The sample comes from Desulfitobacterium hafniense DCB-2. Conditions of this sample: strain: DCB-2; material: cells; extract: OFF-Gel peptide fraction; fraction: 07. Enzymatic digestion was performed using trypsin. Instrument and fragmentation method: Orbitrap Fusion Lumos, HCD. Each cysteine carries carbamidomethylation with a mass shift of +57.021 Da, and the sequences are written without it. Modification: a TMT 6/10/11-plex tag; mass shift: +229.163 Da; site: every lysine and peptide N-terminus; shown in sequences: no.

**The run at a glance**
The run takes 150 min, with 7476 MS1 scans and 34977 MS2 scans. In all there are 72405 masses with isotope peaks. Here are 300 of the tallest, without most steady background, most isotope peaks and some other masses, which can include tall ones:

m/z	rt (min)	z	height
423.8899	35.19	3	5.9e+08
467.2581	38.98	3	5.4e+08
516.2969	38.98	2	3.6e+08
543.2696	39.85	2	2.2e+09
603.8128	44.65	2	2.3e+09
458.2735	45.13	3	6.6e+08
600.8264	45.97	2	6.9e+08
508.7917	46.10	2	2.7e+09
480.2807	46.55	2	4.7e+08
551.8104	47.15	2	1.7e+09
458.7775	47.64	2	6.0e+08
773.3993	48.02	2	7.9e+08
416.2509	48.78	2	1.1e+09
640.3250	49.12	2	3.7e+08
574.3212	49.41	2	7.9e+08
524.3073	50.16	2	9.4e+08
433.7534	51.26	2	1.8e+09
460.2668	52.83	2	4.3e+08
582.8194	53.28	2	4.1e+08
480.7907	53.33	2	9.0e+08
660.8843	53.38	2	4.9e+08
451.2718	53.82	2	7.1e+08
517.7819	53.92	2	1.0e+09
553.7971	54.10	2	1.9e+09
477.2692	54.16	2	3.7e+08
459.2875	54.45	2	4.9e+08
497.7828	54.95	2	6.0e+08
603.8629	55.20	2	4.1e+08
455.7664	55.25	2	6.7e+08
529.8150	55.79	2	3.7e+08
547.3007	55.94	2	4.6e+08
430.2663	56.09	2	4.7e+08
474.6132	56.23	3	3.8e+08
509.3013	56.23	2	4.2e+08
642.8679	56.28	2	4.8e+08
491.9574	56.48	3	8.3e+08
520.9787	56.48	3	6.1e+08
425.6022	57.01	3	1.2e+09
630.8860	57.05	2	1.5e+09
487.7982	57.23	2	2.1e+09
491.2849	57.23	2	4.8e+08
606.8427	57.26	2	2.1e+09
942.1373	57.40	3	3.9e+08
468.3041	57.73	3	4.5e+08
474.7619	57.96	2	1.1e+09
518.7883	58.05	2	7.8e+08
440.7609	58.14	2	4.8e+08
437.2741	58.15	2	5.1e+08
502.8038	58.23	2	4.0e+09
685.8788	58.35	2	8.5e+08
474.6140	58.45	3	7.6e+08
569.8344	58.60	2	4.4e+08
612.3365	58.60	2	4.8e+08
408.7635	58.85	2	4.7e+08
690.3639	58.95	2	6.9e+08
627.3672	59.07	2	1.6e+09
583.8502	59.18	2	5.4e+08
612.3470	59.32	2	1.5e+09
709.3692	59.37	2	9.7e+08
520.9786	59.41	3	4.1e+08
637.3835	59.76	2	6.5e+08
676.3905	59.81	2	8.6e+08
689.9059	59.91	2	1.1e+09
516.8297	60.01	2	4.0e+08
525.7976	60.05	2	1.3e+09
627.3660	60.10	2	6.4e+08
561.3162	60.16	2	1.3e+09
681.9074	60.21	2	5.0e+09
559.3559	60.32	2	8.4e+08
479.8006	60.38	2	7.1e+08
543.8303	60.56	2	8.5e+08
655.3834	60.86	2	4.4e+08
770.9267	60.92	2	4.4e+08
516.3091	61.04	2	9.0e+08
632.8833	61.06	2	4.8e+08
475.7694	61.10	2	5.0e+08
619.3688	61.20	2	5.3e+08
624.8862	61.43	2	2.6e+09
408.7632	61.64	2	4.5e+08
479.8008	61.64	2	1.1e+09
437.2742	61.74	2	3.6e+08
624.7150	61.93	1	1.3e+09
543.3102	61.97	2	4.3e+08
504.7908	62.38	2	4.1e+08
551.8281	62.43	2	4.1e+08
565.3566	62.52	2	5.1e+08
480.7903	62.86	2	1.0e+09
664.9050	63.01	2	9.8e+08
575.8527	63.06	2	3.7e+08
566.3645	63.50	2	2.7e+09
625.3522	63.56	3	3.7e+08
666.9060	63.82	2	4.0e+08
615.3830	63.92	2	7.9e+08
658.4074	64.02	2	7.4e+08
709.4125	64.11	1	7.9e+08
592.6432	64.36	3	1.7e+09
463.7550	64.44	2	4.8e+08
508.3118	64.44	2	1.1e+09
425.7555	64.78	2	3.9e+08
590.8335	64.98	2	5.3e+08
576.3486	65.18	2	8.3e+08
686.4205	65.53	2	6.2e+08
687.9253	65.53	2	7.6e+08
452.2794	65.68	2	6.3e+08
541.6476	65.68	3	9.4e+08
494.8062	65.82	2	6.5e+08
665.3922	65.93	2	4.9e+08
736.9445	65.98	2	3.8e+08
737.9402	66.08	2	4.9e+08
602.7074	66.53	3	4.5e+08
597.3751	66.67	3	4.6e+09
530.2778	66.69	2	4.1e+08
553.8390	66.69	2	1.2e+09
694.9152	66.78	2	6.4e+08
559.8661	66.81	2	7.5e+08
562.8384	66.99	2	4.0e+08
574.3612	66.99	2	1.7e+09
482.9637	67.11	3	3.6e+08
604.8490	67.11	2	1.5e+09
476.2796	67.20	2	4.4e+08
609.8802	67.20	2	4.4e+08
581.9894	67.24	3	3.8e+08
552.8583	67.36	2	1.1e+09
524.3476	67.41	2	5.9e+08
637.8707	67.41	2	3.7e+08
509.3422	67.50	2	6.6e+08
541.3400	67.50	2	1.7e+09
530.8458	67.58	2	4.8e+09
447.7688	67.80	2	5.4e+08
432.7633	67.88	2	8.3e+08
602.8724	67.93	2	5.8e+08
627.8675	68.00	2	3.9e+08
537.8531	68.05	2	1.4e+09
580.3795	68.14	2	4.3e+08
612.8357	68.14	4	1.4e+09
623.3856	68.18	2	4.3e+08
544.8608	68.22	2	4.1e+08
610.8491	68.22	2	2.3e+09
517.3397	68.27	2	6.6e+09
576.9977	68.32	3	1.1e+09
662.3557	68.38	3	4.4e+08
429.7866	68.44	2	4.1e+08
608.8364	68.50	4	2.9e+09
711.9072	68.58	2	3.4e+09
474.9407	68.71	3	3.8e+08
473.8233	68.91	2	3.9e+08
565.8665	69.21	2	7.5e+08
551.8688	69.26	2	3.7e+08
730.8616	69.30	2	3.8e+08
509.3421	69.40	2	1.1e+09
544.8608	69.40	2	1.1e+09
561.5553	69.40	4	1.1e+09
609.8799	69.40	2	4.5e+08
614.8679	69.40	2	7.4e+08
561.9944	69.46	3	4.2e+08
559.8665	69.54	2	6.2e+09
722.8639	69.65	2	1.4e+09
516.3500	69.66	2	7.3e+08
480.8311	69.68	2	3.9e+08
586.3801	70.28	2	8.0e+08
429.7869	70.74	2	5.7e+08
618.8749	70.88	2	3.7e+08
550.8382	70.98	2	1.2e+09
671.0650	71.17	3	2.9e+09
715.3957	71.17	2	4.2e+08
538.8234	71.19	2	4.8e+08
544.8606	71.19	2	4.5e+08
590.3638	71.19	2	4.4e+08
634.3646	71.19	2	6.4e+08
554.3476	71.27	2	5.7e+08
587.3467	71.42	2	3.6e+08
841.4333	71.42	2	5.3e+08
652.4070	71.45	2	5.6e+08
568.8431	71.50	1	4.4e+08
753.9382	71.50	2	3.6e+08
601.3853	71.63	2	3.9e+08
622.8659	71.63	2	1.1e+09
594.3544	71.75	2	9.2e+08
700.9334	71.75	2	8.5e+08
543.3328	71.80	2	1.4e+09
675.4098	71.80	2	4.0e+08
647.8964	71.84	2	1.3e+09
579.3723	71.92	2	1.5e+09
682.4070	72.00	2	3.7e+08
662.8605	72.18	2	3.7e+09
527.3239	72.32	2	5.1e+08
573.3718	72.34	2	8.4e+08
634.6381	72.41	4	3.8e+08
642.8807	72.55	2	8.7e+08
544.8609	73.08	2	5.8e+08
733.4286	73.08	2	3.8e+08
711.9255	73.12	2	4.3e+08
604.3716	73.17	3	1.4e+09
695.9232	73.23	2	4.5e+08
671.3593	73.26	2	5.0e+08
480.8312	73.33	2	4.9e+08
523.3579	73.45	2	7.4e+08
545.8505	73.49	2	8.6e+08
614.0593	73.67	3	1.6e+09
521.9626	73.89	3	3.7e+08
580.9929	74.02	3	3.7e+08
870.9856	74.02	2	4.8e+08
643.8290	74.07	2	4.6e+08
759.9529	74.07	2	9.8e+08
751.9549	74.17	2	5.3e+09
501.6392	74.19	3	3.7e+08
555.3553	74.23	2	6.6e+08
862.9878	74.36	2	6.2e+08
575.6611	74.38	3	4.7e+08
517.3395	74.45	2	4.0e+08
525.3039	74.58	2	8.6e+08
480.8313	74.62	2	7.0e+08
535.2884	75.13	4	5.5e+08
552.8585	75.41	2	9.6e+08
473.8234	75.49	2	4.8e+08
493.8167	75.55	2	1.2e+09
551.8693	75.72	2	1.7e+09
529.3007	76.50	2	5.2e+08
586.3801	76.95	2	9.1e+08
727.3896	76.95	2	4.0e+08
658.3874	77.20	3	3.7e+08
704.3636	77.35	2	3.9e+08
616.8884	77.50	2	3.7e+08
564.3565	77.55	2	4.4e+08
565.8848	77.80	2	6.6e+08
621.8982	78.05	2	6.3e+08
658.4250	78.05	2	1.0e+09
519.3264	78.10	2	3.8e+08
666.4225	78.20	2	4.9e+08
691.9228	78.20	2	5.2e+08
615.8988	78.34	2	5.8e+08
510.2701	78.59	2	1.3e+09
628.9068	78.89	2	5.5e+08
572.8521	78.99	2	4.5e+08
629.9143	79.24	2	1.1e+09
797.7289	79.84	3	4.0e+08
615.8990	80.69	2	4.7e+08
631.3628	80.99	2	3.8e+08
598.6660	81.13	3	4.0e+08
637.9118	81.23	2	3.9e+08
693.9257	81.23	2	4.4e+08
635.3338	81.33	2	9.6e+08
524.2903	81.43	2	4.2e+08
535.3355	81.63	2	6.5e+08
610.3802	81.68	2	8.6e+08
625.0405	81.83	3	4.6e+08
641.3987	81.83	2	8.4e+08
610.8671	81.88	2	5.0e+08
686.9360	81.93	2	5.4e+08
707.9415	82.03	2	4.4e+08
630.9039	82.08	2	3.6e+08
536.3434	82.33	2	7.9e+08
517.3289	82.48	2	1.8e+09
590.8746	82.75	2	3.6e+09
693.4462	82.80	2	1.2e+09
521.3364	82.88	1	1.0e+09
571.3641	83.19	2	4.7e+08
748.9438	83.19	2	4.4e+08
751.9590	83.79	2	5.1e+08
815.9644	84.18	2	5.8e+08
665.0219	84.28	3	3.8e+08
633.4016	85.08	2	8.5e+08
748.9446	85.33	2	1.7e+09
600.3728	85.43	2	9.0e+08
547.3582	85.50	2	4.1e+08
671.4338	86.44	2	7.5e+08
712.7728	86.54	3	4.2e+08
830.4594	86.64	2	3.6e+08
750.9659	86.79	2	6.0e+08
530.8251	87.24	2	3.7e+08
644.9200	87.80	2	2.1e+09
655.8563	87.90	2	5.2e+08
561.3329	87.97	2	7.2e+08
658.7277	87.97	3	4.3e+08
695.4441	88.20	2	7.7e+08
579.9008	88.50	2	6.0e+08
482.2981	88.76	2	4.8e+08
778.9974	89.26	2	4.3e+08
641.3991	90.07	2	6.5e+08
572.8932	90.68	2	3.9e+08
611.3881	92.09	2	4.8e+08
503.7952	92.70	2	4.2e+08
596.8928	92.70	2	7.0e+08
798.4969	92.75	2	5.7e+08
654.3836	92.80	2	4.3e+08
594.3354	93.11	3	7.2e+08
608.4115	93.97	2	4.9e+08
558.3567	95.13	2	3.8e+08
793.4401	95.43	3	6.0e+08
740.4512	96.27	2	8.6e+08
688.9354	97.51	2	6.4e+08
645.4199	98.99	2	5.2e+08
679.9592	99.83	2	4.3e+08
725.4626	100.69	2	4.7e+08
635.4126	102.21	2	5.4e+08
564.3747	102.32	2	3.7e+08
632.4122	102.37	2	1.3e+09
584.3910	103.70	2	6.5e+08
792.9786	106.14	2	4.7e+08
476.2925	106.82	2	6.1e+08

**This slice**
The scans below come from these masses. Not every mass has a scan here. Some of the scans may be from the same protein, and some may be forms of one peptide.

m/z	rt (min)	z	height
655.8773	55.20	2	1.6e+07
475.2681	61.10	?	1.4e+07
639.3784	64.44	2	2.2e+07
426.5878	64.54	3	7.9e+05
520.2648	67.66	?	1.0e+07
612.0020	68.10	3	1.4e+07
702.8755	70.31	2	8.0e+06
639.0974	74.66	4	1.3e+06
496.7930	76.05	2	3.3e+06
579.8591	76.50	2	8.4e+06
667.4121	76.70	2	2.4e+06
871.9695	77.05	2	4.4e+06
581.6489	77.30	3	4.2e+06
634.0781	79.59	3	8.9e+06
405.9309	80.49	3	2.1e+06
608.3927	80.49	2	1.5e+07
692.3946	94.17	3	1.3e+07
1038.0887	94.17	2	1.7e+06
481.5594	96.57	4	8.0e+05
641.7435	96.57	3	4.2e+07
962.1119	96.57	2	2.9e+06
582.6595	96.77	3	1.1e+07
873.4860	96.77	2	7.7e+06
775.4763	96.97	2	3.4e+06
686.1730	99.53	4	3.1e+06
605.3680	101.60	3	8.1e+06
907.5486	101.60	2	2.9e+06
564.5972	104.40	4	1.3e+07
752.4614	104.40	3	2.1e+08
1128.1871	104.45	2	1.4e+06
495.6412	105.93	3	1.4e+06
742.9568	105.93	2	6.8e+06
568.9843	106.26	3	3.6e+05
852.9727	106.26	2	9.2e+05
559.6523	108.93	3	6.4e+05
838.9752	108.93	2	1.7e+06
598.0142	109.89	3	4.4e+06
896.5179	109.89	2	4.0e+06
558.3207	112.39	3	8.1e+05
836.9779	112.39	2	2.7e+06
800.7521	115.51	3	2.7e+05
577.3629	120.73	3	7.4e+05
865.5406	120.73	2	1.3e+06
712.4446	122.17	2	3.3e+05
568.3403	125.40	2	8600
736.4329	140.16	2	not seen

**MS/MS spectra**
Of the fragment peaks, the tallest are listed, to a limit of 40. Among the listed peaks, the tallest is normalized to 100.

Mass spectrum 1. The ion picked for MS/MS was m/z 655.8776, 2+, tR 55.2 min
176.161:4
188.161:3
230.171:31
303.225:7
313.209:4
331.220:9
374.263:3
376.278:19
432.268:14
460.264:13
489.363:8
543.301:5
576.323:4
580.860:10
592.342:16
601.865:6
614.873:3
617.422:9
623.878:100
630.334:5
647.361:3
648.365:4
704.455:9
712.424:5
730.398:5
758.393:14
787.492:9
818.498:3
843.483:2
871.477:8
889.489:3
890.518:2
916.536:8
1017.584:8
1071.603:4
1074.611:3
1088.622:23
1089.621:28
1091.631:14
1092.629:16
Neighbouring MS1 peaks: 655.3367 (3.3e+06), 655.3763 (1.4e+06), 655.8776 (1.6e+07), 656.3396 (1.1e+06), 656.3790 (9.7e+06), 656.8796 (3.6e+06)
ID: TEM[Oxidation]SQIK (very high)
Explained peaks: 230.171 [tag ion], 303.225 [a1], 331.220 [b1], 376.278 [y1], 432.268 [a2], 460.264 [b2], 489.363 [y2], 543.301 [b3-64], 617.422 [y3], 623.878 [precursor-64(2+)], 630.334 [b4-64], 647.361 [precursor-17(2+)], 704.455 [y4], 758.393 [b5-64], 787.492 [y5-64], 871.477 [b6-64], 916.536 [y6-64]

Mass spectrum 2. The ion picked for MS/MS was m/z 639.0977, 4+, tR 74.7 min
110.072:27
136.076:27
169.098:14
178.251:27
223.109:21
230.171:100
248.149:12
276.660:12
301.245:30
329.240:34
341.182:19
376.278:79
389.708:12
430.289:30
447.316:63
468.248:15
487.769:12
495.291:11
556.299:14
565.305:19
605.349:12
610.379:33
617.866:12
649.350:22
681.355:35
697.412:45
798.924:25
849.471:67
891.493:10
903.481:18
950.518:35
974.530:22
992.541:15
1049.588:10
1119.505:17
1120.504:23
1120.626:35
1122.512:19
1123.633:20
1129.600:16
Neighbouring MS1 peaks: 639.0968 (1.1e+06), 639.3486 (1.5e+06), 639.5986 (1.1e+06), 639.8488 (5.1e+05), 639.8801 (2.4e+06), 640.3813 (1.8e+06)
ID: AGHGEPLTHPAIADM[Oxidation]ISYAK (very high)
Explained peaks: 110.072 [immonium H], 136.076 [immonium Y], 169.098 [PA internal], 230.171 [tag ion], 248.149 [b3(2+)], 276.660 [b4(2+)], 341.182 [b5(2+)], 376.278 [y1], 389.708 [b6(2+)], 430.289 [y2-17], 447.316 [y2], 468.248 [PAIAD internal], 487.769 [b8-18(2+)], 495.291 [b3], 556.299 [b9-18(2+)], 565.305 [b9(2+)], 610.379 [y3], 649.350 [b11(2+)], 681.355 [b5], 697.412 [y4], 798.924 [b14(2+)], 891.493 [b7], 974.530 [b8-18], 992.541 [b8], 1129.600 [b9]

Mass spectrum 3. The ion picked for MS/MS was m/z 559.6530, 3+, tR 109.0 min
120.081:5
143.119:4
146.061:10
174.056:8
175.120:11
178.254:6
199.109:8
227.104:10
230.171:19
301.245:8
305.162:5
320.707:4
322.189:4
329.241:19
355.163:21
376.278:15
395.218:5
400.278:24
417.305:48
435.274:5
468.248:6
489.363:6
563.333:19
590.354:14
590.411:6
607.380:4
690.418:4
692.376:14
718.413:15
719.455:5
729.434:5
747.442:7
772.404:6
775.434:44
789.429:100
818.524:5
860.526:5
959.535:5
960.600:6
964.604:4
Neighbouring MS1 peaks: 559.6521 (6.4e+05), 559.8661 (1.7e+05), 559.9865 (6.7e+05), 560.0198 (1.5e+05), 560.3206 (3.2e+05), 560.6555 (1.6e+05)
ID: VAW[Trp->Kynurenin]QGIPEQLFR (high)
Explained peaks: 120.081 [immonium F], 175.120 [y1], 199.109 [PE-28 internal], 227.104 [PE internal], 230.171 [tag ion], 301.245 [a1], 305.162 [y2-17], 322.189 [y2], 329.241 [b1], 355.163 [PEQ internal], 395.218 [y6(2+)], 400.278 [b2], 435.274 [y3], 468.248 [IPEQ internal], 563.333 [y4], 590.354 [b3], 690.418 [a4], 692.376 [y5], 718.413 [b4], 747.442 [a5], 772.404 [y6-17], 775.434 [b5], 789.429 [y6], 959.535 [y8]

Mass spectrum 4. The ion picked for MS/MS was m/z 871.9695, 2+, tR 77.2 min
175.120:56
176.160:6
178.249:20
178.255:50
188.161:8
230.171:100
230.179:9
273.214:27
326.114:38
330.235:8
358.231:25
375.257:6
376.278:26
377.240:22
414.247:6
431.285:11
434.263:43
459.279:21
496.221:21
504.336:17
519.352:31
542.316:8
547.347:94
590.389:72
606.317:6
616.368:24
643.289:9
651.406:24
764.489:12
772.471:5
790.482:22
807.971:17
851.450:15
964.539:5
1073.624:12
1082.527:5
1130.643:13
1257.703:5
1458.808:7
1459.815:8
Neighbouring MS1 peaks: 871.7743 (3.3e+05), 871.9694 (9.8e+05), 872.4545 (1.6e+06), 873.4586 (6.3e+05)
ID: QTM[Oxidation]PM[Oxidation]EIFQK (very high)
Explained peaks: 230.171 [tag ion], 330.235 [a1], 358.231 [b1], 376.278 [y1], 431.285 [a2], 459.279 [b2], 504.336 [y2], 542.316 [b3-64], 606.317 [b3], 651.406 [y3], 764.489 [y4], 1073.624 [y7-64]

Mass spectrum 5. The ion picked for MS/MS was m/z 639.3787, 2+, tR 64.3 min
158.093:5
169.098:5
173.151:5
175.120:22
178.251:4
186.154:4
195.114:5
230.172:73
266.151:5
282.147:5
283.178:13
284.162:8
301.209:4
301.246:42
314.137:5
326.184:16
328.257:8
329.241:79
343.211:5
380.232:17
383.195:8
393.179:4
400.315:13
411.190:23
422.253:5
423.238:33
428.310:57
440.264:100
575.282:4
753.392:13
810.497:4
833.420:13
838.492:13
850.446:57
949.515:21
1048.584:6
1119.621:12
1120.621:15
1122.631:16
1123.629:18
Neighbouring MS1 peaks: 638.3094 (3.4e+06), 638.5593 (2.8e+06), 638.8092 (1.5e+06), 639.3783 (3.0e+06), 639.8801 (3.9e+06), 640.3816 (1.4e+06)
ID: VVPPSEPPAR (very high)
Explained peaks: 158.093 [y1-17], 169.098 [PA internal], 175.120 [y1], 195.114 [PP internal], 230.172 [tag ion], 266.151 [PPA internal], 282.147 [PPS internal], 301.246 [a1], 314.137 [PSE internal], 326.184 [y3-17], 329.241 [b1], 343.211 [y3], 400.315 [a2], 411.190 [PPSE internal], 422.253 [y4-18], 423.238 [y4-17], 428.310 [b2], 440.264 [y4], 753.392 [y7], 810.497 [a6], 833.420 [y8-17], 838.492 [b6], 850.446 [y8], 949.515 [y9]

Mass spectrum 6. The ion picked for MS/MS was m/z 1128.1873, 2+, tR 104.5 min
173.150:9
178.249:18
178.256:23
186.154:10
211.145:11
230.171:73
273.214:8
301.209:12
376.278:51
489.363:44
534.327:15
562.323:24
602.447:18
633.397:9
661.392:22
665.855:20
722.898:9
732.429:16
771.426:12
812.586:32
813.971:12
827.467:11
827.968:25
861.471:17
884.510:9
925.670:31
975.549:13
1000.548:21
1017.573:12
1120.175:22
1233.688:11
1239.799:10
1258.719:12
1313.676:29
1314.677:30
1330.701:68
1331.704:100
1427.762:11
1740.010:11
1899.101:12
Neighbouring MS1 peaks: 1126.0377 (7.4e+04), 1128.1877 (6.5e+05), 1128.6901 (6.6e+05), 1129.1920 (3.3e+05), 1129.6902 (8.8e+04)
ID: AGGFVAERPTDIPLILK (very high)
Explained peaks: 211.145 [IP internal], 230.171 [tag ion], 273.214 [a1], 301.209 [b1], 376.278 [y1], 489.363 [y2], 534.327 [a4], 562.323 [b4], 602.447 [y3], 633.397 [a5], 661.392 [b5], 665.855 [b11(2+)], 732.429 [b6], 812.586 [y5], 827.467 [b14(2+)], 861.471 [b7], 925.670 [y6], 1000.548 [b8-17], 1017.573 [b8], 1313.676 [b11-17], 1314.677 [b11-17+i], 1330.701 [b11], 1331.704 [b11+i]

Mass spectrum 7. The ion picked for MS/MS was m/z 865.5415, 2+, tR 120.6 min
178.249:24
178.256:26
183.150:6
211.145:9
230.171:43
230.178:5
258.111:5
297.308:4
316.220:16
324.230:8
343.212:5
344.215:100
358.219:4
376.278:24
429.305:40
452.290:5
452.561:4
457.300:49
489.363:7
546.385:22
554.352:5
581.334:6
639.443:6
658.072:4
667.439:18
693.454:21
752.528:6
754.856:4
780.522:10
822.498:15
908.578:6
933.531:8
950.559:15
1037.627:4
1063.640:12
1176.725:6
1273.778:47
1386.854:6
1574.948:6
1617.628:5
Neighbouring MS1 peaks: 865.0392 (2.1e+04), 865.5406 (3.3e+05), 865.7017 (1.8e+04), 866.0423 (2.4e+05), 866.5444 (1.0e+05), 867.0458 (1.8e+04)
ID: NIPLLQEFGIK (very high)
Explained peaks: 183.150 [IP-28 internal], 211.145 [IP internal], 230.171 [tag ion], 258.111 [QE internal], 316.220 [a1], 324.230 [IPL internal], 344.215 [b1], 376.278 [y1], 429.305 [a2], 452.290 [PLLQ internal], 457.300 [b2], 489.363 [y2], 546.385 [y3], 554.352 [b3], 581.334 [PLLQE internal], 639.443 [a4], 667.439 [b4], 693.454 [y4], 752.528 [a5], 780.522 [b5], 822.498 [y5], 908.578 [b6], 933.531 [y6-17], 950.559 [y6], 1037.627 [b7], 1063.640 [y7], 1176.725 [y8], 1273.778 [y9], 1386.854 [y10]

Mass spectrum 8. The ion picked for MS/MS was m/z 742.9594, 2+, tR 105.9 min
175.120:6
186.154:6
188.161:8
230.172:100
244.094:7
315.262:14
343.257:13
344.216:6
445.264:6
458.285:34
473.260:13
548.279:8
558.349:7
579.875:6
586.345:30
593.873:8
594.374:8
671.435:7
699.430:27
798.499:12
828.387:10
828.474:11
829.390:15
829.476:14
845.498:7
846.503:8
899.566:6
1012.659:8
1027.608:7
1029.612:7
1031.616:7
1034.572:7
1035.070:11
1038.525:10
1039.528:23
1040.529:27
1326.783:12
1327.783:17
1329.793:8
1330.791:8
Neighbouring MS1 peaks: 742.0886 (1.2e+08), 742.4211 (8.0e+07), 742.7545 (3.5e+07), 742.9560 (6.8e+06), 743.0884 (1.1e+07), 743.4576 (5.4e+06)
ID: NELLVTQILGR (very high)
Explained peaks: 175.120 [y1], 230.172 [tag ion], 344.216 [b1], 445.264 [a2], 473.260 [b2], 558.349 [a3], 586.345 [b3], 671.435 [a4], 699.430 [b4], 798.499 [b5], 899.566 [y8], 1012.659 [y9], 1027.608 [b7]

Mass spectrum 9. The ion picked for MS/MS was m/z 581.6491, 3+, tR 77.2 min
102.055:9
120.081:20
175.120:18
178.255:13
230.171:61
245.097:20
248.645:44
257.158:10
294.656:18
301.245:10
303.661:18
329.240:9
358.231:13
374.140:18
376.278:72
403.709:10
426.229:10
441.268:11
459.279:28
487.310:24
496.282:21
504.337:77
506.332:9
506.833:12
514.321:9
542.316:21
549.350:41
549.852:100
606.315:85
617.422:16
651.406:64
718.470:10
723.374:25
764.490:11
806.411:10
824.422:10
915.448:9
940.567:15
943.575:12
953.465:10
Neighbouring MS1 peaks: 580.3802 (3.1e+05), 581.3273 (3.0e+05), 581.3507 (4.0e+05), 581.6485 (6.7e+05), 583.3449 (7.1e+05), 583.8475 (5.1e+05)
Same neutral mass as scan 4, in a different charge state and at about the same time. Shared peaks include scan 4's b1, b2, b3, y1, y2, y3 and y4.
ID: QTM[Oxidation]PM[Oxidation]EIFQK (very high)
Explained peaks: 102.055 [immonium E], 120.081 [immonium F], 230.171 [tag ion], 245.097 [M[Oxidation]P internal], 358.231 [b1], 374.140 [PM[Oxidation]E internal], 376.278 [y1], 441.268 [b2-18], 459.279 [b2], 487.310 [y2-17], 504.337 [y2], 542.316 [b3-64], 606.315 [b3], 651.406 [y3], 764.490 [y4], 915.448 [b6-64]

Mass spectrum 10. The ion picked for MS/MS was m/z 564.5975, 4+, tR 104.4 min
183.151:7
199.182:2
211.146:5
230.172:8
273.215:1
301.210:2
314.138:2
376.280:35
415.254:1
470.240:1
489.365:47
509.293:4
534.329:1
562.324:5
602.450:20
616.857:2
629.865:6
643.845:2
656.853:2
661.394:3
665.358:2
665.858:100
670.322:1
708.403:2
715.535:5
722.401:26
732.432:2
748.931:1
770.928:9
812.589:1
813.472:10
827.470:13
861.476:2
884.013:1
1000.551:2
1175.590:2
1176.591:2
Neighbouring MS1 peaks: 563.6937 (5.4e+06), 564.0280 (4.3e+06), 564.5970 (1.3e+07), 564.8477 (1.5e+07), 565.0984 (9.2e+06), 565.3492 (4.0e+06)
Same neutral mass as scan 6, in a different charge state and at about the same time. Recurring here: scan 6's b6, b7, b11(2+), b14(2+), y1, y2, y3 and y5.
ID: AGGFVAERPTDIPLILK (very high)
Explained peaks: 183.151 [IP-28 internal], 211.146 [IP internal], 230.172 [tag ion], 273.215 [a1], 301.210 [b1], 314.138 [PTD internal], 376.280 [y1], 415.254 [b3], 470.240 [RPTD internal], 489.365 [y2], 509.293 [b8(2+)], 534.329 [a4], 562.324 [b4], 602.450 [y3], 656.853 [b11-18(2+)], 661.394 [b5], 665.858 [b11(2+)], 715.535 [y4], 722.401 [b12(2+)], 732.432 [b6], 770.928 [b13(2+)], 812.589 [y5], 827.470 [b14(2+)], 861.476 [b7], 884.013 [b15(2+)], 1000.551 [b8-17]

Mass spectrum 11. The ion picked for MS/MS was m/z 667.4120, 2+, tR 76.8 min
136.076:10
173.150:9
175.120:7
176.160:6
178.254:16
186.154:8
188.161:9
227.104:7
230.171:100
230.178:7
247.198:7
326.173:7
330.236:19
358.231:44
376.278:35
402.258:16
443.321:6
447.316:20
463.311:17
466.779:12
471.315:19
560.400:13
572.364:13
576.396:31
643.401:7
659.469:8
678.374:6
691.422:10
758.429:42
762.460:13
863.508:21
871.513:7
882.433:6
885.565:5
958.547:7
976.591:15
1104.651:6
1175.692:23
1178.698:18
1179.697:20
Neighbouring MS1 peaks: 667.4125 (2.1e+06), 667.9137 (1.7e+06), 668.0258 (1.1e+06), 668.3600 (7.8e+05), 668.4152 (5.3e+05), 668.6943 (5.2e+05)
ID: QLTADLSK (very high)
Explained peaks: 230.171 [tag ion], 330.236 [a1], 358.231 [b1], 376.278 [y1], 443.321 [a2], 463.311 [y2], 471.315 [b2], 572.364 [b3], 576.396 [y3], 643.401 [b4], 691.422 [y4], 758.429 [b5], 762.460 [y5], 863.508 [y6], 871.513 [b6], 958.547 [b7], 976.591 [y7]

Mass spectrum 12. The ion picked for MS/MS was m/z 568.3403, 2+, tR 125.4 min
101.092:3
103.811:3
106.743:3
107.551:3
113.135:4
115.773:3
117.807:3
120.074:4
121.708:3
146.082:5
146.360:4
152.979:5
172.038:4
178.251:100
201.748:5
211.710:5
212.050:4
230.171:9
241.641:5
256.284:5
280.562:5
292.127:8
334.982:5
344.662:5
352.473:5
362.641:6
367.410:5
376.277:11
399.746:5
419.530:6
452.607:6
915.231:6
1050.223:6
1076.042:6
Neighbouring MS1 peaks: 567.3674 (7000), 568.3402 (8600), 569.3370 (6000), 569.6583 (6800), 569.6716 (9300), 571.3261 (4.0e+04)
ID: no reliable match

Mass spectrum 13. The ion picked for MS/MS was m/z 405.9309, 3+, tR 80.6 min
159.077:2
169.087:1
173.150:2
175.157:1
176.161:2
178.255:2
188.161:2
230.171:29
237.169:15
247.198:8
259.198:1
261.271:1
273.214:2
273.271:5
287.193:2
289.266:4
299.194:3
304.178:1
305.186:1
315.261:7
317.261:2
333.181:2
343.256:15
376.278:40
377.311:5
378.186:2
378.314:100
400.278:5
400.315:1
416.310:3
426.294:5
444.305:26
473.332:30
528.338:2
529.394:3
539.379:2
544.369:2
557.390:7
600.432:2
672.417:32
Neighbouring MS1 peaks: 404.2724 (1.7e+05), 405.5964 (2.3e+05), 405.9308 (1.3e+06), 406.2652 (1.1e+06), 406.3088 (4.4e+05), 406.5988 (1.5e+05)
ID: LTIDAPK (very high)
Explained peaks: 230.171 [tag ion], 237.169 [y2(2+)], 315.261 [a1], 343.256 [b1], 376.278 [y1], 416.310 [a2], 426.294 [b2-18], 444.305 [b2], 473.332 [y2], 529.394 [a3], 539.379 [b3-18], 544.369 [y3], 557.390 [b3], 672.417 [b4]

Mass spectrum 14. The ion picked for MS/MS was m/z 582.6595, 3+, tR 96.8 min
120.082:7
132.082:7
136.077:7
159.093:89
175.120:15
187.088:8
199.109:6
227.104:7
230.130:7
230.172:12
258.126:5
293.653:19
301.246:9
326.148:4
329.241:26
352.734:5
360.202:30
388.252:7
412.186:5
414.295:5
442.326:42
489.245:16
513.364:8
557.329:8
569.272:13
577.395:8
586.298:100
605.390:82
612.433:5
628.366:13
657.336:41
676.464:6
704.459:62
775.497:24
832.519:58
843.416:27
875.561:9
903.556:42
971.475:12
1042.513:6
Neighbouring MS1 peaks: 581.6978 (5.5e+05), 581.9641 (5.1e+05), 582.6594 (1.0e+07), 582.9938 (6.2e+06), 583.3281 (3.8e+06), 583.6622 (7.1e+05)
ID: VIYVAGAWAPEGQR (very high)
Explained peaks: 136.077 [immonium Y], 159.093 [immonium W], 175.120 [y1], 199.109 [PE-28 internal], 227.104 [PE internal], 230.130 [AW-28 internal], 230.172 [tag ion], 258.126 [AW internal], 293.653 [y5(2+)], 301.246 [a1], 329.241 [b1], 360.202 [y3], 412.186 [PEGQ internal], 442.326 [b2], 489.245 [y4], 569.272 [y5-17], 577.395 [a3], 586.298 [y5], 605.390 [b3], 657.336 [y6], 676.464 [a4], 704.459 [b4], 775.497 [b5], 832.519 [b6], 843.416 [y7], 875.561 [a7], 903.556 [b7], 971.475 [y9], 1042.513 [y10]

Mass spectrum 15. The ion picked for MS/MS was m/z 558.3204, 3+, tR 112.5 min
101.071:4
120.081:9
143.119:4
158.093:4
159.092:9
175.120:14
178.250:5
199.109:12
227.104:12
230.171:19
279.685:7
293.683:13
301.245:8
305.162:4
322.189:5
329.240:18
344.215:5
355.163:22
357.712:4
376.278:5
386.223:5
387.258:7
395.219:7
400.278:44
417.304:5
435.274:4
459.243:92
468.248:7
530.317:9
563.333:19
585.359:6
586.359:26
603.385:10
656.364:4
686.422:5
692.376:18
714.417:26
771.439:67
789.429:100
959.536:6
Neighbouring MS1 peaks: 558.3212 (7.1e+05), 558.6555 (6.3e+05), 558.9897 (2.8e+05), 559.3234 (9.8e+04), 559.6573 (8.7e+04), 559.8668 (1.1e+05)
Against scan 3, the neutral mass is about 4.00 Da lighter. The peaks in common include scan 3's y1, y2, y3, y4, y5, y6, y6(2+) and y8. Moved by the same mass: that scan's b3 to 586.359, b4 to 714.417, b5 to 771.439.
ID: VAWQGIPEQLFR (very high)
Explained peaks: 101.071 [immonium Q], 120.081 [immonium F], 158.093 [y1-17], 159.092 [immonium W], 175.120 [y1], 199.109 [PE-28 internal], 227.104 [PE internal], 230.171 [tag ion], 301.245 [a1], 305.162 [y2-17], 322.189 [y2], 329.240 [b1], 355.163 [PEQ internal], 395.219 [y6(2+)], 400.278 [b2], 435.274 [y3], 468.248 [IPEQ internal], 563.333 [y4], 586.359 [b3], 686.422 [a4], 692.376 [y5], 714.417 [b4], 771.439 [b5], 789.429 [y6], 959.536 [y8]

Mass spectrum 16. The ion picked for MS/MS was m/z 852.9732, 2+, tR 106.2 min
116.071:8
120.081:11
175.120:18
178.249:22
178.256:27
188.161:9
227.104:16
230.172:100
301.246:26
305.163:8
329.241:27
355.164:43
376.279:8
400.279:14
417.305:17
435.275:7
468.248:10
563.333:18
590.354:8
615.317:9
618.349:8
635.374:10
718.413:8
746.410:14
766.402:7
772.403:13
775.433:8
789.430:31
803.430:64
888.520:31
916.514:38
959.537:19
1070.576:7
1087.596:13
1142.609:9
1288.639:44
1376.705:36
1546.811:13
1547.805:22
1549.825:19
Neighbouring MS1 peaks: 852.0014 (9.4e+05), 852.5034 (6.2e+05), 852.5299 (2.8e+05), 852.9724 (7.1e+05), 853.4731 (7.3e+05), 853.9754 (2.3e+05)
Compared with scan 15, this peptide measures about 31.99 Da heavier. Recurring here: scan 15's b1, b2, y1, y3, y4, y6 and y8. Shifted by that mass: scan 15's b3 to 618.349, b4 to 746.410, b5 to 803.430.
ID: VAW[Dioxidation]QGIPEQLFR (high)
Explained peaks: 120.081 [immonium F], 175.120 [y1], 227.104 [PE internal], 230.172 [tag ion], 301.246 [a1], 305.163 [y2-17], 329.241 [b1], 355.164 [PEQ internal], 400.279 [b2], 435.275 [y3], 468.248 [IPEQ internal], 563.333 [y4], 590.354 [a3], 615.317 [PEQLF internal], 618.349 [b3], 718.413 [a4], 746.410 [b4], 772.403 [y6-17], 775.433 [a5], 789.430 [y6], 803.430 [b5], 888.520 [a6], 916.514 [b6], 959.537 [y8], 1070.576 [y9-17], 1087.596 [y9], 1142.609 [b8], 1288.639 [y10-17], 1376.705 [y11]

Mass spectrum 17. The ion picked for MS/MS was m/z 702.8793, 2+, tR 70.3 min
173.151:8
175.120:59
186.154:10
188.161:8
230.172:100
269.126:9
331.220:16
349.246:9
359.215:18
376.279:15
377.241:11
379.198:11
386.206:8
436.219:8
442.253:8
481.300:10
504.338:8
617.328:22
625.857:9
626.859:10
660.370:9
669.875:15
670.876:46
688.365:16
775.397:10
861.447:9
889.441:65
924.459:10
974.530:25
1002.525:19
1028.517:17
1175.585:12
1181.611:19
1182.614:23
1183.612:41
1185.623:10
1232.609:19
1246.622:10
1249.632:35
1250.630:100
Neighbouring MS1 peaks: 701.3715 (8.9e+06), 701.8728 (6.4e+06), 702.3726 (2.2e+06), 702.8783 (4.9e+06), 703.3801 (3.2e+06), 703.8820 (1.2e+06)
ID: FSH[Oxidation]ASNIVER (moderate)
Explained peaks: 175.120 [y1], 230.172 [tag ion], 349.246 [a1], 377.241 [b1], 379.198 [b5-18(2+)], 386.206 [y3-17], 436.219 [b6-18(2+)], 617.328 [b3], 660.370 [a4], 688.365 [b4], 775.397 [b5], 861.447 [a6], 889.441 [b6], 924.459 [y8-17], 974.530 [a7], 1002.525 [b7], 1028.517 [y9]

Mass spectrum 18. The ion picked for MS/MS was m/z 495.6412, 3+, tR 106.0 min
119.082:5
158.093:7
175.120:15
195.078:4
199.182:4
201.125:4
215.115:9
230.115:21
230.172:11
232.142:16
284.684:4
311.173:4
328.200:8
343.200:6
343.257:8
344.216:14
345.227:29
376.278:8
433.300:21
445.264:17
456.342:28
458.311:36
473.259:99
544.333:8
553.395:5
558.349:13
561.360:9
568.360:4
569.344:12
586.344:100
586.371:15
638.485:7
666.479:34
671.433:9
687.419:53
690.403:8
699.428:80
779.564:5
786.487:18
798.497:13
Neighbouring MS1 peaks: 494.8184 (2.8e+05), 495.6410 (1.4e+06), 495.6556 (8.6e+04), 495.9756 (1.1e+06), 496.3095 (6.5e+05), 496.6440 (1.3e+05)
The same neutral mass as scan 8, at another charge and at about the same time. Shared peaks include scan 8's b1, b2, b3, b4, b5 and y1.
ID: NELLVTQILGR (very high)
Explained peaks: 158.093 [y1-17], 175.120 [y1], 201.125 [VT internal], 215.115 [y2-17], 230.115 [TQ internal], 230.172 [tag ion], 232.142 [y2], 328.200 [y3-17], 343.200 [TQI internal], 344.216 [b1], 345.227 [y3], 445.264 [a2], 458.311 [y4], 473.259 [b2], 558.349 [a3], 569.344 [y5-17], 586.344 [b3], 586.371 [y5], 671.433 [a4], 687.419 [y6], 699.428 [b4], 786.487 [y7], 798.497 [b5]

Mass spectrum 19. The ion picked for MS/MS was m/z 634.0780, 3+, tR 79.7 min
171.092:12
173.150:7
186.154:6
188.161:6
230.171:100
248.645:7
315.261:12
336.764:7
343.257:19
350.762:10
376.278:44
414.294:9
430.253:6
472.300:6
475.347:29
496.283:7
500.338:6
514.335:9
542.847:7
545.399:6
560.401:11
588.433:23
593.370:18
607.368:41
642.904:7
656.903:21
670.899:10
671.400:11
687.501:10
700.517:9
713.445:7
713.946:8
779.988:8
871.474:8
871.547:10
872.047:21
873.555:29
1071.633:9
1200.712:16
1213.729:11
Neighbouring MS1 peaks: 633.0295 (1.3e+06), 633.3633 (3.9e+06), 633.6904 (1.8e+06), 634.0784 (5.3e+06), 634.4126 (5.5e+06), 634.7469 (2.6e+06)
ID: LKPTEGEVIVK (very high)
Explained peaks: 230.171 [tag ion], 315.261 [a1], 343.257 [b1], 350.762 [b2(2+)], 376.278 [y1], 475.347 [y2], 514.335 [b5(2+)], 542.847 [b6(2+)], 588.433 [y3], 607.368 [b7(2+)], 656.903 [b8(2+)], 687.501 [y4], 700.517 [b2], 713.445 [b9(2+)], 713.946 [b9(2+)+i], 1200.712 [y9], 1213.729 [b7]

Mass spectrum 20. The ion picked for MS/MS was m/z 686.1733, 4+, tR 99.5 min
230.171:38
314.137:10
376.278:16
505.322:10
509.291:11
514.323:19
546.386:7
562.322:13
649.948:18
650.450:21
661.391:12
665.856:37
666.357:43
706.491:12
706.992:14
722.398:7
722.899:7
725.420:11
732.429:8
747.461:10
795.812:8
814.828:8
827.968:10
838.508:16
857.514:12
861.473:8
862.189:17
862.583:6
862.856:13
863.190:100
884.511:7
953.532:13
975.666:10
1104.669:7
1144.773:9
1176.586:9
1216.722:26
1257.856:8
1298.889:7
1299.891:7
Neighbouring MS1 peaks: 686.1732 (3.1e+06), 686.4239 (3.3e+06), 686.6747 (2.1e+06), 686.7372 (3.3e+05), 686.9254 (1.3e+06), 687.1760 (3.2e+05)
Compared with scan 10, this peptide measures about 486.30 Da heavier. The peaks in common include scan 10's b4, b5, b6, b7, b8(2+), b11(2+), b12(2+) and y1. Shifted by that mass: scan 10's y2 to 975.666 (y4 here), y5 to 1298.889 (y7 here).
ID: AGGFVAERPTDIPLILKEK (very high)
Explained peaks: 230.171 [tag ion], 314.137 [PTD internal], 376.278 [y1], 505.322 [y2], 509.291 [b8(2+)], 562.322 [b4], 649.948 [y7(2+)], 650.450 [y7(2+)+i], 661.391 [b5], 665.856 [b11(2+)], 666.357 [b11(2+)+i], 706.491 [y8(2+)], 706.992 [y8(2+)+i], 722.398 [b12(2+)], 722.899 [b12(2+)+i], 732.429 [b6], 861.473 [b7], 862.583 [y3], 975.666 [y4], 1298.889 [y7], 1299.891 [y7+i]

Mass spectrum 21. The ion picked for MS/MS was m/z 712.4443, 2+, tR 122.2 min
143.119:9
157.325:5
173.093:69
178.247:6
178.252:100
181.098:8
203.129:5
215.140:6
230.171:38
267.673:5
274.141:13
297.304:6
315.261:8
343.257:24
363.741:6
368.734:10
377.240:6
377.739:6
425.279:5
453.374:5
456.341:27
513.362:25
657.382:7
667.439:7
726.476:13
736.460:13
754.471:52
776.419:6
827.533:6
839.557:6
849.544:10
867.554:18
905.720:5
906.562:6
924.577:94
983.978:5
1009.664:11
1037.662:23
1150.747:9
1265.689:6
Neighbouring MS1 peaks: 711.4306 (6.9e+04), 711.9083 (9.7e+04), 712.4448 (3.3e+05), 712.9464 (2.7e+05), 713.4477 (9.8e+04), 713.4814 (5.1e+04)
ID: LIGPGSIGILTPG (very high)
Explained peaks: 173.093 [y2], 215.140 [LT internal], 230.171 [tag ion], 274.141 [y3], 315.261 [a1], 343.257 [b1], 425.279 [ILTP internal], 456.341 [b2], 513.362 [b3], 667.439 [b5], 726.476 [a6], 736.460 [b6-18], 754.471 [b6], 839.557 [a7], 849.544 [b7-18], 867.554 [b7], 906.562 [b8-18], 924.577 [b8], 1009.664 [a9], 1037.662 [b9], 1150.747 [b10]

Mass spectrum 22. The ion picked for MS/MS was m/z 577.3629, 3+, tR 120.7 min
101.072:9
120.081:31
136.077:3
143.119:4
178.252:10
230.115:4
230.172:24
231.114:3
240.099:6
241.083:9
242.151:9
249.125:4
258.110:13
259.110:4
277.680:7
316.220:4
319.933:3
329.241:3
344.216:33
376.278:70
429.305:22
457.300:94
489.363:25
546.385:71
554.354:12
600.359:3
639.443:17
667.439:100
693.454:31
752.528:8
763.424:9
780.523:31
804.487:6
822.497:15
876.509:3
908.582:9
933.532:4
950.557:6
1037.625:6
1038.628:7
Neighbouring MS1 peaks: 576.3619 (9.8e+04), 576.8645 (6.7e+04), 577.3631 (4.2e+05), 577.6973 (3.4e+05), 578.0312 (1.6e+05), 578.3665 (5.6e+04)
The same neutral mass as scan 7, in a different charge state and at about the same time. Recurring here: scan 7's b6, b7, y1, y2, y3, y4, y5 and y6.
ID: NIPLLQEFGIK (very high)
Explained peaks: 101.072 [immonium Q], 120.081 [immonium F], 230.115 [QE-28 internal], 230.172 [tag ion], 240.099 [QE-18 internal], 242.151 [LQ internal], 258.110 [QE internal], 316.220 [a1], 344.216 [b1], 376.278 [y1], 429.305 [a2], 457.300 [b2], 489.363 [y2], 546.385 [y3], 554.354 [b3], 639.443 [a4], 667.439 [b4], 693.454 [y4], 752.528 [a5], 780.523 [b5], 804.487 [y5-18], 822.497 [y5], 908.582 [b6], 933.532 [y6-17], 950.557 [y6], 1037.625 [b7], 1038.628 [b7+i]

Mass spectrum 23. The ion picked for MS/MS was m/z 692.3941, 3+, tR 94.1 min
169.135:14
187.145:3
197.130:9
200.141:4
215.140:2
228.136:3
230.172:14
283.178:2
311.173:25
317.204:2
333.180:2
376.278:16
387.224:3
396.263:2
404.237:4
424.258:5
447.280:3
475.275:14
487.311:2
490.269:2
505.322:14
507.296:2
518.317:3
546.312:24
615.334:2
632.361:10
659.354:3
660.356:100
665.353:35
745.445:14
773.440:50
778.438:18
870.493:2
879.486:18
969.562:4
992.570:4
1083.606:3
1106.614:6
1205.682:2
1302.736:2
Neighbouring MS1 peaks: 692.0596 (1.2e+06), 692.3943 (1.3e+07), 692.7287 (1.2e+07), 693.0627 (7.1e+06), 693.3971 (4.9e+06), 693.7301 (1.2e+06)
ID: SSAANIPVNLTLCEK (very high)
Explained peaks: 169.135 [PV-28 internal], 187.145 [LT-28 internal], 197.130 [PV internal], 200.141 [NI-28 internal], 215.140 [LT internal], 228.136 [NI internal], 230.172 [tag ion], 311.173 [PVN internal], 317.204 [b1], 333.180 [y3(2+)], 376.278 [y1], 404.237 [b2], 424.258 [NIPV internal], 447.280 [a3], 475.275 [b3], 487.311 [y2-18], 505.322 [y2], 518.317 [a4], 546.312 [b4], 632.361 [a5], 660.356 [b5], 665.353 [y3], 745.445 [a6], 773.440 [b6], 778.438 [y4], 870.493 [b7], 879.486 [y5], 969.562 [b8], 992.570 [y6], 1083.606 [b9], 1106.614 [y7], 1205.682 [y8], 1302.736 [y9]

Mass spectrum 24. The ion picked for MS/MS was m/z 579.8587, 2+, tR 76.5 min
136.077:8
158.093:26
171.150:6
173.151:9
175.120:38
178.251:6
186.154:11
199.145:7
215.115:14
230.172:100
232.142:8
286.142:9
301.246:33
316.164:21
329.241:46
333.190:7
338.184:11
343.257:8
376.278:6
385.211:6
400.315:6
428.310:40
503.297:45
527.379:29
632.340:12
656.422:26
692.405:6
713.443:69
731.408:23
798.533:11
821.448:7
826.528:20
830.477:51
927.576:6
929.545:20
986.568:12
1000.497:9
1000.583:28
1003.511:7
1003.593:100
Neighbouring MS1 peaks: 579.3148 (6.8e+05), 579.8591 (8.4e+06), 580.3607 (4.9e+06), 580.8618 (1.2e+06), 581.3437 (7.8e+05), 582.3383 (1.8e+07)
ID: VVVQ[Deamidated]GITGR (very high)
Explained peaks: 158.093 [y1-17], 171.150 [VV-28 internal], 175.120 [y1], 199.145 [VV internal], 215.115 [y2-17], 230.172 [tag ion], 232.142 [y2], 286.142 [VQ[Deamidated]G internal], 301.246 [a1], 316.164 [y3-17], 329.241 [b1], 333.190 [y3], 385.211 [VVQ[Deamidated]G internal], 400.315 [a2], 428.310 [b2], 503.297 [y5], 527.379 [b3], 632.340 [y6], 656.422 [b4], 713.443 [b5], 731.408 [y7], 798.533 [a6], 826.528 [b6], 830.477 [y8], 927.576 [b7]

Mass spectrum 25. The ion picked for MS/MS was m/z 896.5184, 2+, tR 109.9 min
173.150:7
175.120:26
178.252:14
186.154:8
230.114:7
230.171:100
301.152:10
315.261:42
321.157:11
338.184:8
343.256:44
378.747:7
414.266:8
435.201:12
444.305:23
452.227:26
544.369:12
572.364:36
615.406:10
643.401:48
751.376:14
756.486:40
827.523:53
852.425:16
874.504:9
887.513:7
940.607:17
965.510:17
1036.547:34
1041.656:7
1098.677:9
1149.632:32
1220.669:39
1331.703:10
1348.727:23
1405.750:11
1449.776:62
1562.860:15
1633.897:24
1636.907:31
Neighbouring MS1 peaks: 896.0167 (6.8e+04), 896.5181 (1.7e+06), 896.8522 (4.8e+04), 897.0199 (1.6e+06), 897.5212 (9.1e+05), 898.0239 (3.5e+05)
ID: ITQALALTGLENYR (very high)
Explained peaks: 175.120 [y1], 230.114 [TQ internal], 230.171 [tag ion], 301.152 [TQA internal], 315.261 [a1], 321.157 [y2-17], 338.184 [y2], 343.256 [b1], 435.201 [y3-17], 444.305 [b2], 452.227 [y3], 544.369 [a3], 572.364 [b3], 615.406 [a4], 643.401 [b4], 751.376 [y6], 756.486 [b5], 827.523 [b6], 852.425 [y7], 887.513 [precursor-18(2+)], 940.607 [b7], 965.510 [y8], 1036.547 [y9], 1041.656 [b8], 1098.677 [b9], 1149.632 [y10], 1220.669 [y11], 1331.703 [y12-17], 1348.727 [y12], 1449.776 [y13]

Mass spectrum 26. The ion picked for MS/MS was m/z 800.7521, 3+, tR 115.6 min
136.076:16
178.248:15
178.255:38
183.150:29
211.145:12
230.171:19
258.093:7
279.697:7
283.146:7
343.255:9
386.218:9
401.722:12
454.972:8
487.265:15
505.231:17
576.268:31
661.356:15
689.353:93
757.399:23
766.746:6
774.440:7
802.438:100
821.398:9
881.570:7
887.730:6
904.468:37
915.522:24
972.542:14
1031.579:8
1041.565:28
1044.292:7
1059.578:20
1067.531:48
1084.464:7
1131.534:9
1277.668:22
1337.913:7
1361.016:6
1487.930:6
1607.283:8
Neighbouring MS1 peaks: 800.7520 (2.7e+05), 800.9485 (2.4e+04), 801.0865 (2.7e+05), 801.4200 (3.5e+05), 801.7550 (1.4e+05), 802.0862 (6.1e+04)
ID: CDALLLGSPIYFGNVTGAM[Oxidation]R (high)
Explained peaks: 136.076 [immonium Y], 183.150 [PI-28 internal], 211.145 [PI internal], 230.171 [tag ion], 386.218 [y4-64], 487.265 [y5-64], 505.231 [b2], 576.268 [b3], 661.356 [a4], 689.353 [b4], 757.399 [y8-64], 774.440 [a5], 802.438 [b5], 821.398 [y8], 904.468 [y9-64], 915.522 [b6], 972.542 [b7], 1031.579 [a8], 1041.565 [b8-18], 1059.578 [b8], 1067.531 [y10-64], 1131.534 [y10], 1277.668 [y12-64]

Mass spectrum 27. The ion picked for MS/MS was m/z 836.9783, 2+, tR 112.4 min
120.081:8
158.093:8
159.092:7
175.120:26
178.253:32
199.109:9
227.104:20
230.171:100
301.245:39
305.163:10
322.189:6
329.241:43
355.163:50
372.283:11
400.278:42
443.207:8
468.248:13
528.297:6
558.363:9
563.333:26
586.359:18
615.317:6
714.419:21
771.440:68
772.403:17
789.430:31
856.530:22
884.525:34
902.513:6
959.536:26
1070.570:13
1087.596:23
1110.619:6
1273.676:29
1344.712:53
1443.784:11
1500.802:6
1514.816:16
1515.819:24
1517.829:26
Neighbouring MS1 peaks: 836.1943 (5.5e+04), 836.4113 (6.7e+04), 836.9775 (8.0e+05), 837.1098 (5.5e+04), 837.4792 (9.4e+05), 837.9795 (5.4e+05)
The same neutral mass as scan 15, in a different charge state and at about the same time. The peaks in common include scan 15's b3, b4, b5, y1, y2, y4, y6 and y8.
ID: VAWQGIPEQLFR (very high)
Explained peaks: 120.081 [immonium F], 158.093 [y1-17], 159.092 [immonium W], 175.120 [y1], 199.109 [PE-28 internal], 227.104 [PE internal], 230.171 [tag ion], 301.245 [a1], 305.163 [y2-17], 322.189 [y2], 329.241 [b1], 355.163 [PEQ internal], 372.283 [a2], 400.278 [b2], 443.207 [AWQG internal], 468.248 [IPEQ internal], 558.363 [a3], 563.333 [y4], 586.359 [b3], 615.317 [PEQLF internal], 714.419 [b4], 771.440 [b5], 772.403 [y6-17], 789.430 [y6], 856.530 [a6], 884.525 [b6], 902.513 [y7], 959.536 [y8], 1070.570 [y9-17], 1087.596 [y9], 1110.619 [b8], 1273.676 [y10], 1344.712 [y11]

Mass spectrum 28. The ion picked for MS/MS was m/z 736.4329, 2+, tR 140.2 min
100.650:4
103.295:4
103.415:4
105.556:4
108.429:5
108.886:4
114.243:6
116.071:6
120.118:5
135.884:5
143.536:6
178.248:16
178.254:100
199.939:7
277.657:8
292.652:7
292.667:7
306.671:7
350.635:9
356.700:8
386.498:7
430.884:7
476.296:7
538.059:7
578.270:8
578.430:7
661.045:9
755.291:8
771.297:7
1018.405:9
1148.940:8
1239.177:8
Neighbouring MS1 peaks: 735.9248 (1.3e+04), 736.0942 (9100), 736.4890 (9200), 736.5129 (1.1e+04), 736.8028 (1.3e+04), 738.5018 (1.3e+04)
ID: unknown

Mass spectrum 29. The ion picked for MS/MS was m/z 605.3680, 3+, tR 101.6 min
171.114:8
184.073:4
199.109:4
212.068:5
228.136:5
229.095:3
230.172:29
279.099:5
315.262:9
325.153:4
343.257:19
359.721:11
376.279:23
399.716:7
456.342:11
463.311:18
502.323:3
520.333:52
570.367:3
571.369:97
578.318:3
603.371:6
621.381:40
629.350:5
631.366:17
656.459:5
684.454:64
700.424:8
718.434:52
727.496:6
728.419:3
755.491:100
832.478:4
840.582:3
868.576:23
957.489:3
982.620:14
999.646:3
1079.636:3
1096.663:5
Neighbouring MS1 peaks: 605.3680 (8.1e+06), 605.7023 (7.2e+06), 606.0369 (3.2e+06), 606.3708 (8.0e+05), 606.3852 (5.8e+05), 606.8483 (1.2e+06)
ID: IIDIALNNPTGSK (very high)
Explained peaks: 171.114 [PT-28 internal], 199.109 [PT internal], 228.136 [LN internal], 229.095 [NN internal], 230.172 [tag ion], 315.262 [a1], 343.257 [b1], 359.721 [y5(2+)], 376.279 [y1], 456.342 [b2], 463.311 [y2], 502.323 [y3-18], 520.333 [y3], 571.369 [b3], 603.371 [y4-18], 621.381 [y4], 656.459 [a4], 684.454 [b4], 700.424 [y5-18], 718.434 [y5], 727.496 [a5], 755.491 [b5], 832.478 [y6], 840.582 [a6], 868.576 [b6], 982.620 [b7], 1079.636 [b8-17], 1096.663 [b8]

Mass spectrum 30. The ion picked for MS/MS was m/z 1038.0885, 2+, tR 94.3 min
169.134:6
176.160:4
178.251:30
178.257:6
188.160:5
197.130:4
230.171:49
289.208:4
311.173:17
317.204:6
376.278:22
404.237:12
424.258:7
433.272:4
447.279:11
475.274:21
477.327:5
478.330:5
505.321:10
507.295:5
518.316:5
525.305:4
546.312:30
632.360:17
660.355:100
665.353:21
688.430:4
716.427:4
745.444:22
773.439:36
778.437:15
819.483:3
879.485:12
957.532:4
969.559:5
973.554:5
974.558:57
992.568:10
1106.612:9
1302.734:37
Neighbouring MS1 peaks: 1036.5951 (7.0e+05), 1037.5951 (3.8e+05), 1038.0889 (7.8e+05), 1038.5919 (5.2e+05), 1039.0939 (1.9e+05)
Same neutral mass as scan 23, at another charge and at about the same time. The peaks in common include that scan's y1, y2, y3, y4, y5, y6, y7 and y9.
ID: SSAANIPVNLTLCEK (very high)
Explained peaks: 169.134 [PV-28 internal], 197.130 [PV internal], 230.171 [tag ion], 289.208 [a1], 311.173 [PVN internal], 317.204 [b1], 376.278 [y1], 404.237 [b2], 424.258 [NIPV internal], 447.279 [a3], 475.274 [b3], 505.321 [y2], 518.316 [a4], 525.305 [PVNLT internal], 546.312 [b4], 632.360 [a5], 660.355 [b5], 665.353 [y3], 745.444 [a6], 773.439 [b6], 778.437 [y4], 879.485 [y5], 969.559 [b8], 974.558 [y6-18], 992.568 [y6], 1106.612 [y7], 1302.734 [y9]

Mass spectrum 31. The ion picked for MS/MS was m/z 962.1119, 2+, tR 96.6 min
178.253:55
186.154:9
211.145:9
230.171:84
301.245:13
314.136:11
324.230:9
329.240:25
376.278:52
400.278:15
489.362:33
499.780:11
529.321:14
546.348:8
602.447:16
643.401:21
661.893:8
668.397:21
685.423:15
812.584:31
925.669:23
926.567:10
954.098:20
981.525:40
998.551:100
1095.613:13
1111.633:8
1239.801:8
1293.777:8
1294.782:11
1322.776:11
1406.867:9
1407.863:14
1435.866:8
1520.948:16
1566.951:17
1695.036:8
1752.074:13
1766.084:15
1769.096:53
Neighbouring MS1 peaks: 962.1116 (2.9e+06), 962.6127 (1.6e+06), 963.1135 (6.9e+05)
Against scan 6, the neutral mass is about 332.15 Da lighter. Recurring here: scan 6's y1, y2, y3, y5 and y6. Shifted by that mass: scan 6's b5 to 329.240 (b1 here), b6 to 400.278 (b2 here), b7 to 529.321 (b3 here), b8 to 685.423 (b4 here), b11 to 998.551 (b7 here).
ID: VAERPTDIPLILK (very high)
Explained peaks: 211.145 [IP internal], 230.171 [tag ion], 301.245 [a1], 314.136 [PTD internal], 324.230 [IPL internal], 329.240 [b1], 376.278 [y1], 400.278 [b2], 489.362 [y2], 499.780 [b7(2+)], 529.321 [b3], 602.447 [y3], 668.397 [b4-17], 685.423 [b4], 812.584 [y5], 925.669 [y6], 981.525 [b7-17], 998.551 [b7], 1111.633 [b8]

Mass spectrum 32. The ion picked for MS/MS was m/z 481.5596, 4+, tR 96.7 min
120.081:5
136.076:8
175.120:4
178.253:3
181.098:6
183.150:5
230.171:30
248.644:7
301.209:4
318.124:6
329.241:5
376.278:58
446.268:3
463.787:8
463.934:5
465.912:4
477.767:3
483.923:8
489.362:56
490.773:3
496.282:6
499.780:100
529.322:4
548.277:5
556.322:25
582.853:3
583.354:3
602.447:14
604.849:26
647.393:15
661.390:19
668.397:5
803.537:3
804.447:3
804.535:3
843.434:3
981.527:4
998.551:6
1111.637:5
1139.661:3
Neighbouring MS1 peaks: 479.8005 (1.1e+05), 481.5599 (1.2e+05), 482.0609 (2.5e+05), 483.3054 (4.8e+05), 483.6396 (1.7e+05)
The same neutral mass as scan 31, in a different charge state and at about the same time. Recurring here: that scan's b1, b3, b7, b7(2+), b8, y1, y2 and y3.
ID: VAERPTDIPLILK (very high)
Explained peaks: 230.171 [tag ion], 329.241 [b1], 376.278 [y1], 489.362 [y2], 490.773 [b7-18(2+)], 499.780 [b7(2+)], 529.322 [b3], 556.322 [b8(2+)], 602.447 [y3], 604.849 [b9(2+)], 661.390 [b10(2+)], 668.397 [b4-17], 981.527 [b7-17], 998.551 [b7], 1111.637 [b8]

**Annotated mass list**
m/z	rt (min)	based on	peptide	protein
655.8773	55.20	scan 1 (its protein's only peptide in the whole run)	TEM[Oxidation]SQIK	DUF2179 domain-containing protein (B8FYW4) (rests on one peptide)
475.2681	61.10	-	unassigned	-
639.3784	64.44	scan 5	VVPPSEPPAR	ABC transporter related (B8FSB6)
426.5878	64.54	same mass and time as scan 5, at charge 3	VVPPSEPPAR	ABC transporter related (B8FSB6)
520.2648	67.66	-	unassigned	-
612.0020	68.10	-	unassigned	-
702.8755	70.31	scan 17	FSH[Oxidation]ASNIVER (uncertain)	CoA-binding domain protein (B8G049), if the peptide is right
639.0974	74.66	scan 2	AGHGEPLTHPAIADM[Oxidation]ISYAK	Radical SAM domain protein (B8FTT9)
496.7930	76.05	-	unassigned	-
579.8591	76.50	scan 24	VVVQ[Deamidated]GITGR	CoA-binding domain protein (B8G049)
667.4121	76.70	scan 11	QLTADLSK	Transcriptional regulator, MerR family (B8FRZ8)
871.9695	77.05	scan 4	QTM[Oxidation]PM[Oxidation]EIFQK	Radical SAM domain protein (B8FTT9)
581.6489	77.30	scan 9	QTM[Oxidation]PM[Oxidation]EIFQK	Radical SAM domain protein (B8FTT9)
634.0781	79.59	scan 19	LKPTEGEVIVK	ABC transporter related (B8FSB6)
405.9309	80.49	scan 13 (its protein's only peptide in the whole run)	LTIDAPK	csrA (rests on one peptide)
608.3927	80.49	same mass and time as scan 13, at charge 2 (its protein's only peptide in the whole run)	LTIDAPK	csrA (rests on one peptide)
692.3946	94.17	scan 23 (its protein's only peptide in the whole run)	SSAANIPVNLTLCEK	sstT (rests on one peptide)
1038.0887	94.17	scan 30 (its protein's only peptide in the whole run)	SSAANIPVNLTLCEK	sstT (rests on one peptide)
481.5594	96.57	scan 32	VAERPTDIPLILK	CoA-binding domain protein (B8G049)
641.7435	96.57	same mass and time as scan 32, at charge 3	VAERPTDIPLILK	CoA-binding domain protein (B8G049)
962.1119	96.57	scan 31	VAERPTDIPLILK	CoA-binding domain protein (B8G049)
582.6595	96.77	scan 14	VIYVAGAWAPEGQR	CoA-binding domain protein (B8G049)
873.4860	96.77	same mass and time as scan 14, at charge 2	VIYVAGAWAPEGQR	CoA-binding domain protein (B8G049)
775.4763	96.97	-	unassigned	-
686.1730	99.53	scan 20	AGGFVAERPTDIPLILKEK	CoA-binding domain protein (B8G049)
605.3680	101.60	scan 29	IIDIALNNPTGSK	Radical SAM domain protein (B8FTT9)
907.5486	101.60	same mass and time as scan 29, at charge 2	IIDIALNNPTGSK	Radical SAM domain protein (B8FTT9)
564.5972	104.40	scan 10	AGGFVAERPTDIPLILK	CoA-binding domain protein (B8G049)
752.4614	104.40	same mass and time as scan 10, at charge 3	AGGFVAERPTDIPLILK	CoA-binding domain protein (B8G049)
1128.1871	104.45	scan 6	AGGFVAERPTDIPLILK	CoA-binding domain protein (B8G049)
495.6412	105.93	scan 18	NELLVTQILGR	Radical SAM domain protein (B8FTT9)
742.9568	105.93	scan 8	NELLVTQILGR	Radical SAM domain protein (B8FTT9)
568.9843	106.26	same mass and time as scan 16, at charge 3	VAW[Dioxidation]QGIPEQLFR	ABC transporter related (B8FSB6)
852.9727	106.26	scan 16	VAW[Dioxidation]QGIPEQLFR	ABC transporter related (B8FSB6)
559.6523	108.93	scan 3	VAW[Trp->Kynurenin]QGIPEQLFR	ABC transporter related (B8FSB6)
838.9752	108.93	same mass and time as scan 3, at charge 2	VAW[Trp->Kynurenin]QGIPEQLFR	ABC transporter related (B8FSB6)
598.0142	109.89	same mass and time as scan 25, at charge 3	ITQALALTGLENYR	ABC transporter related (B8FSB6)
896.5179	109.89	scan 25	ITQALALTGLENYR	ABC transporter related (B8FSB6)
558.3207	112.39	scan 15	VAWQGIPEQLFR	ABC transporter related (B8FSB6)
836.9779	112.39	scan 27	VAWQGIPEQLFR	ABC transporter related (B8FSB6)
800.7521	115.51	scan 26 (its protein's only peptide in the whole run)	CDALLLGSPIYFGNVTGAM[Oxidation]R	NADPH-dependent FMN reductase (B8FZW1) (rests on one peptide)
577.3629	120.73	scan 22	NIPLLQEFGIK	ABC transporter related (B8FSB6)
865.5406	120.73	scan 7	NIPLLQEFGIK	ABC transporter related (B8FSB6)
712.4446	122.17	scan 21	LIGPGSIGILTPG	CoA-binding domain protein (B8G049)
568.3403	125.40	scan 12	unassigned	-
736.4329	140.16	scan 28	unassigned	-

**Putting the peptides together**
- Scans 2, 4, 8, 9, 18 and 29: 4 peptides of Radical SAM domain protein (Dhaf_4173, B8FTT9). These scans cover residues 53-62, 80-99, 177-189 and 284-294 of its 344 residues.
- Scans 3, 5, 7, 15, 16, 19, 22, 25 and 27: 5 peptides of ABC transporter related (Dhaf_3888, B8FSB6). These scans cover residues 223-245, 291-300, 369-379 and 433-446 of its 593 residues.
- Scans 6, 10, 14, 20, 21, 24, 31 and 32: 6 peptides of CoA-binding domain protein (Dhaf_3087, B8G049). These scans cover residues 11-19, 120-132, 239-252 and 277-295 of its 298 residues. Scan 17 may belong here too.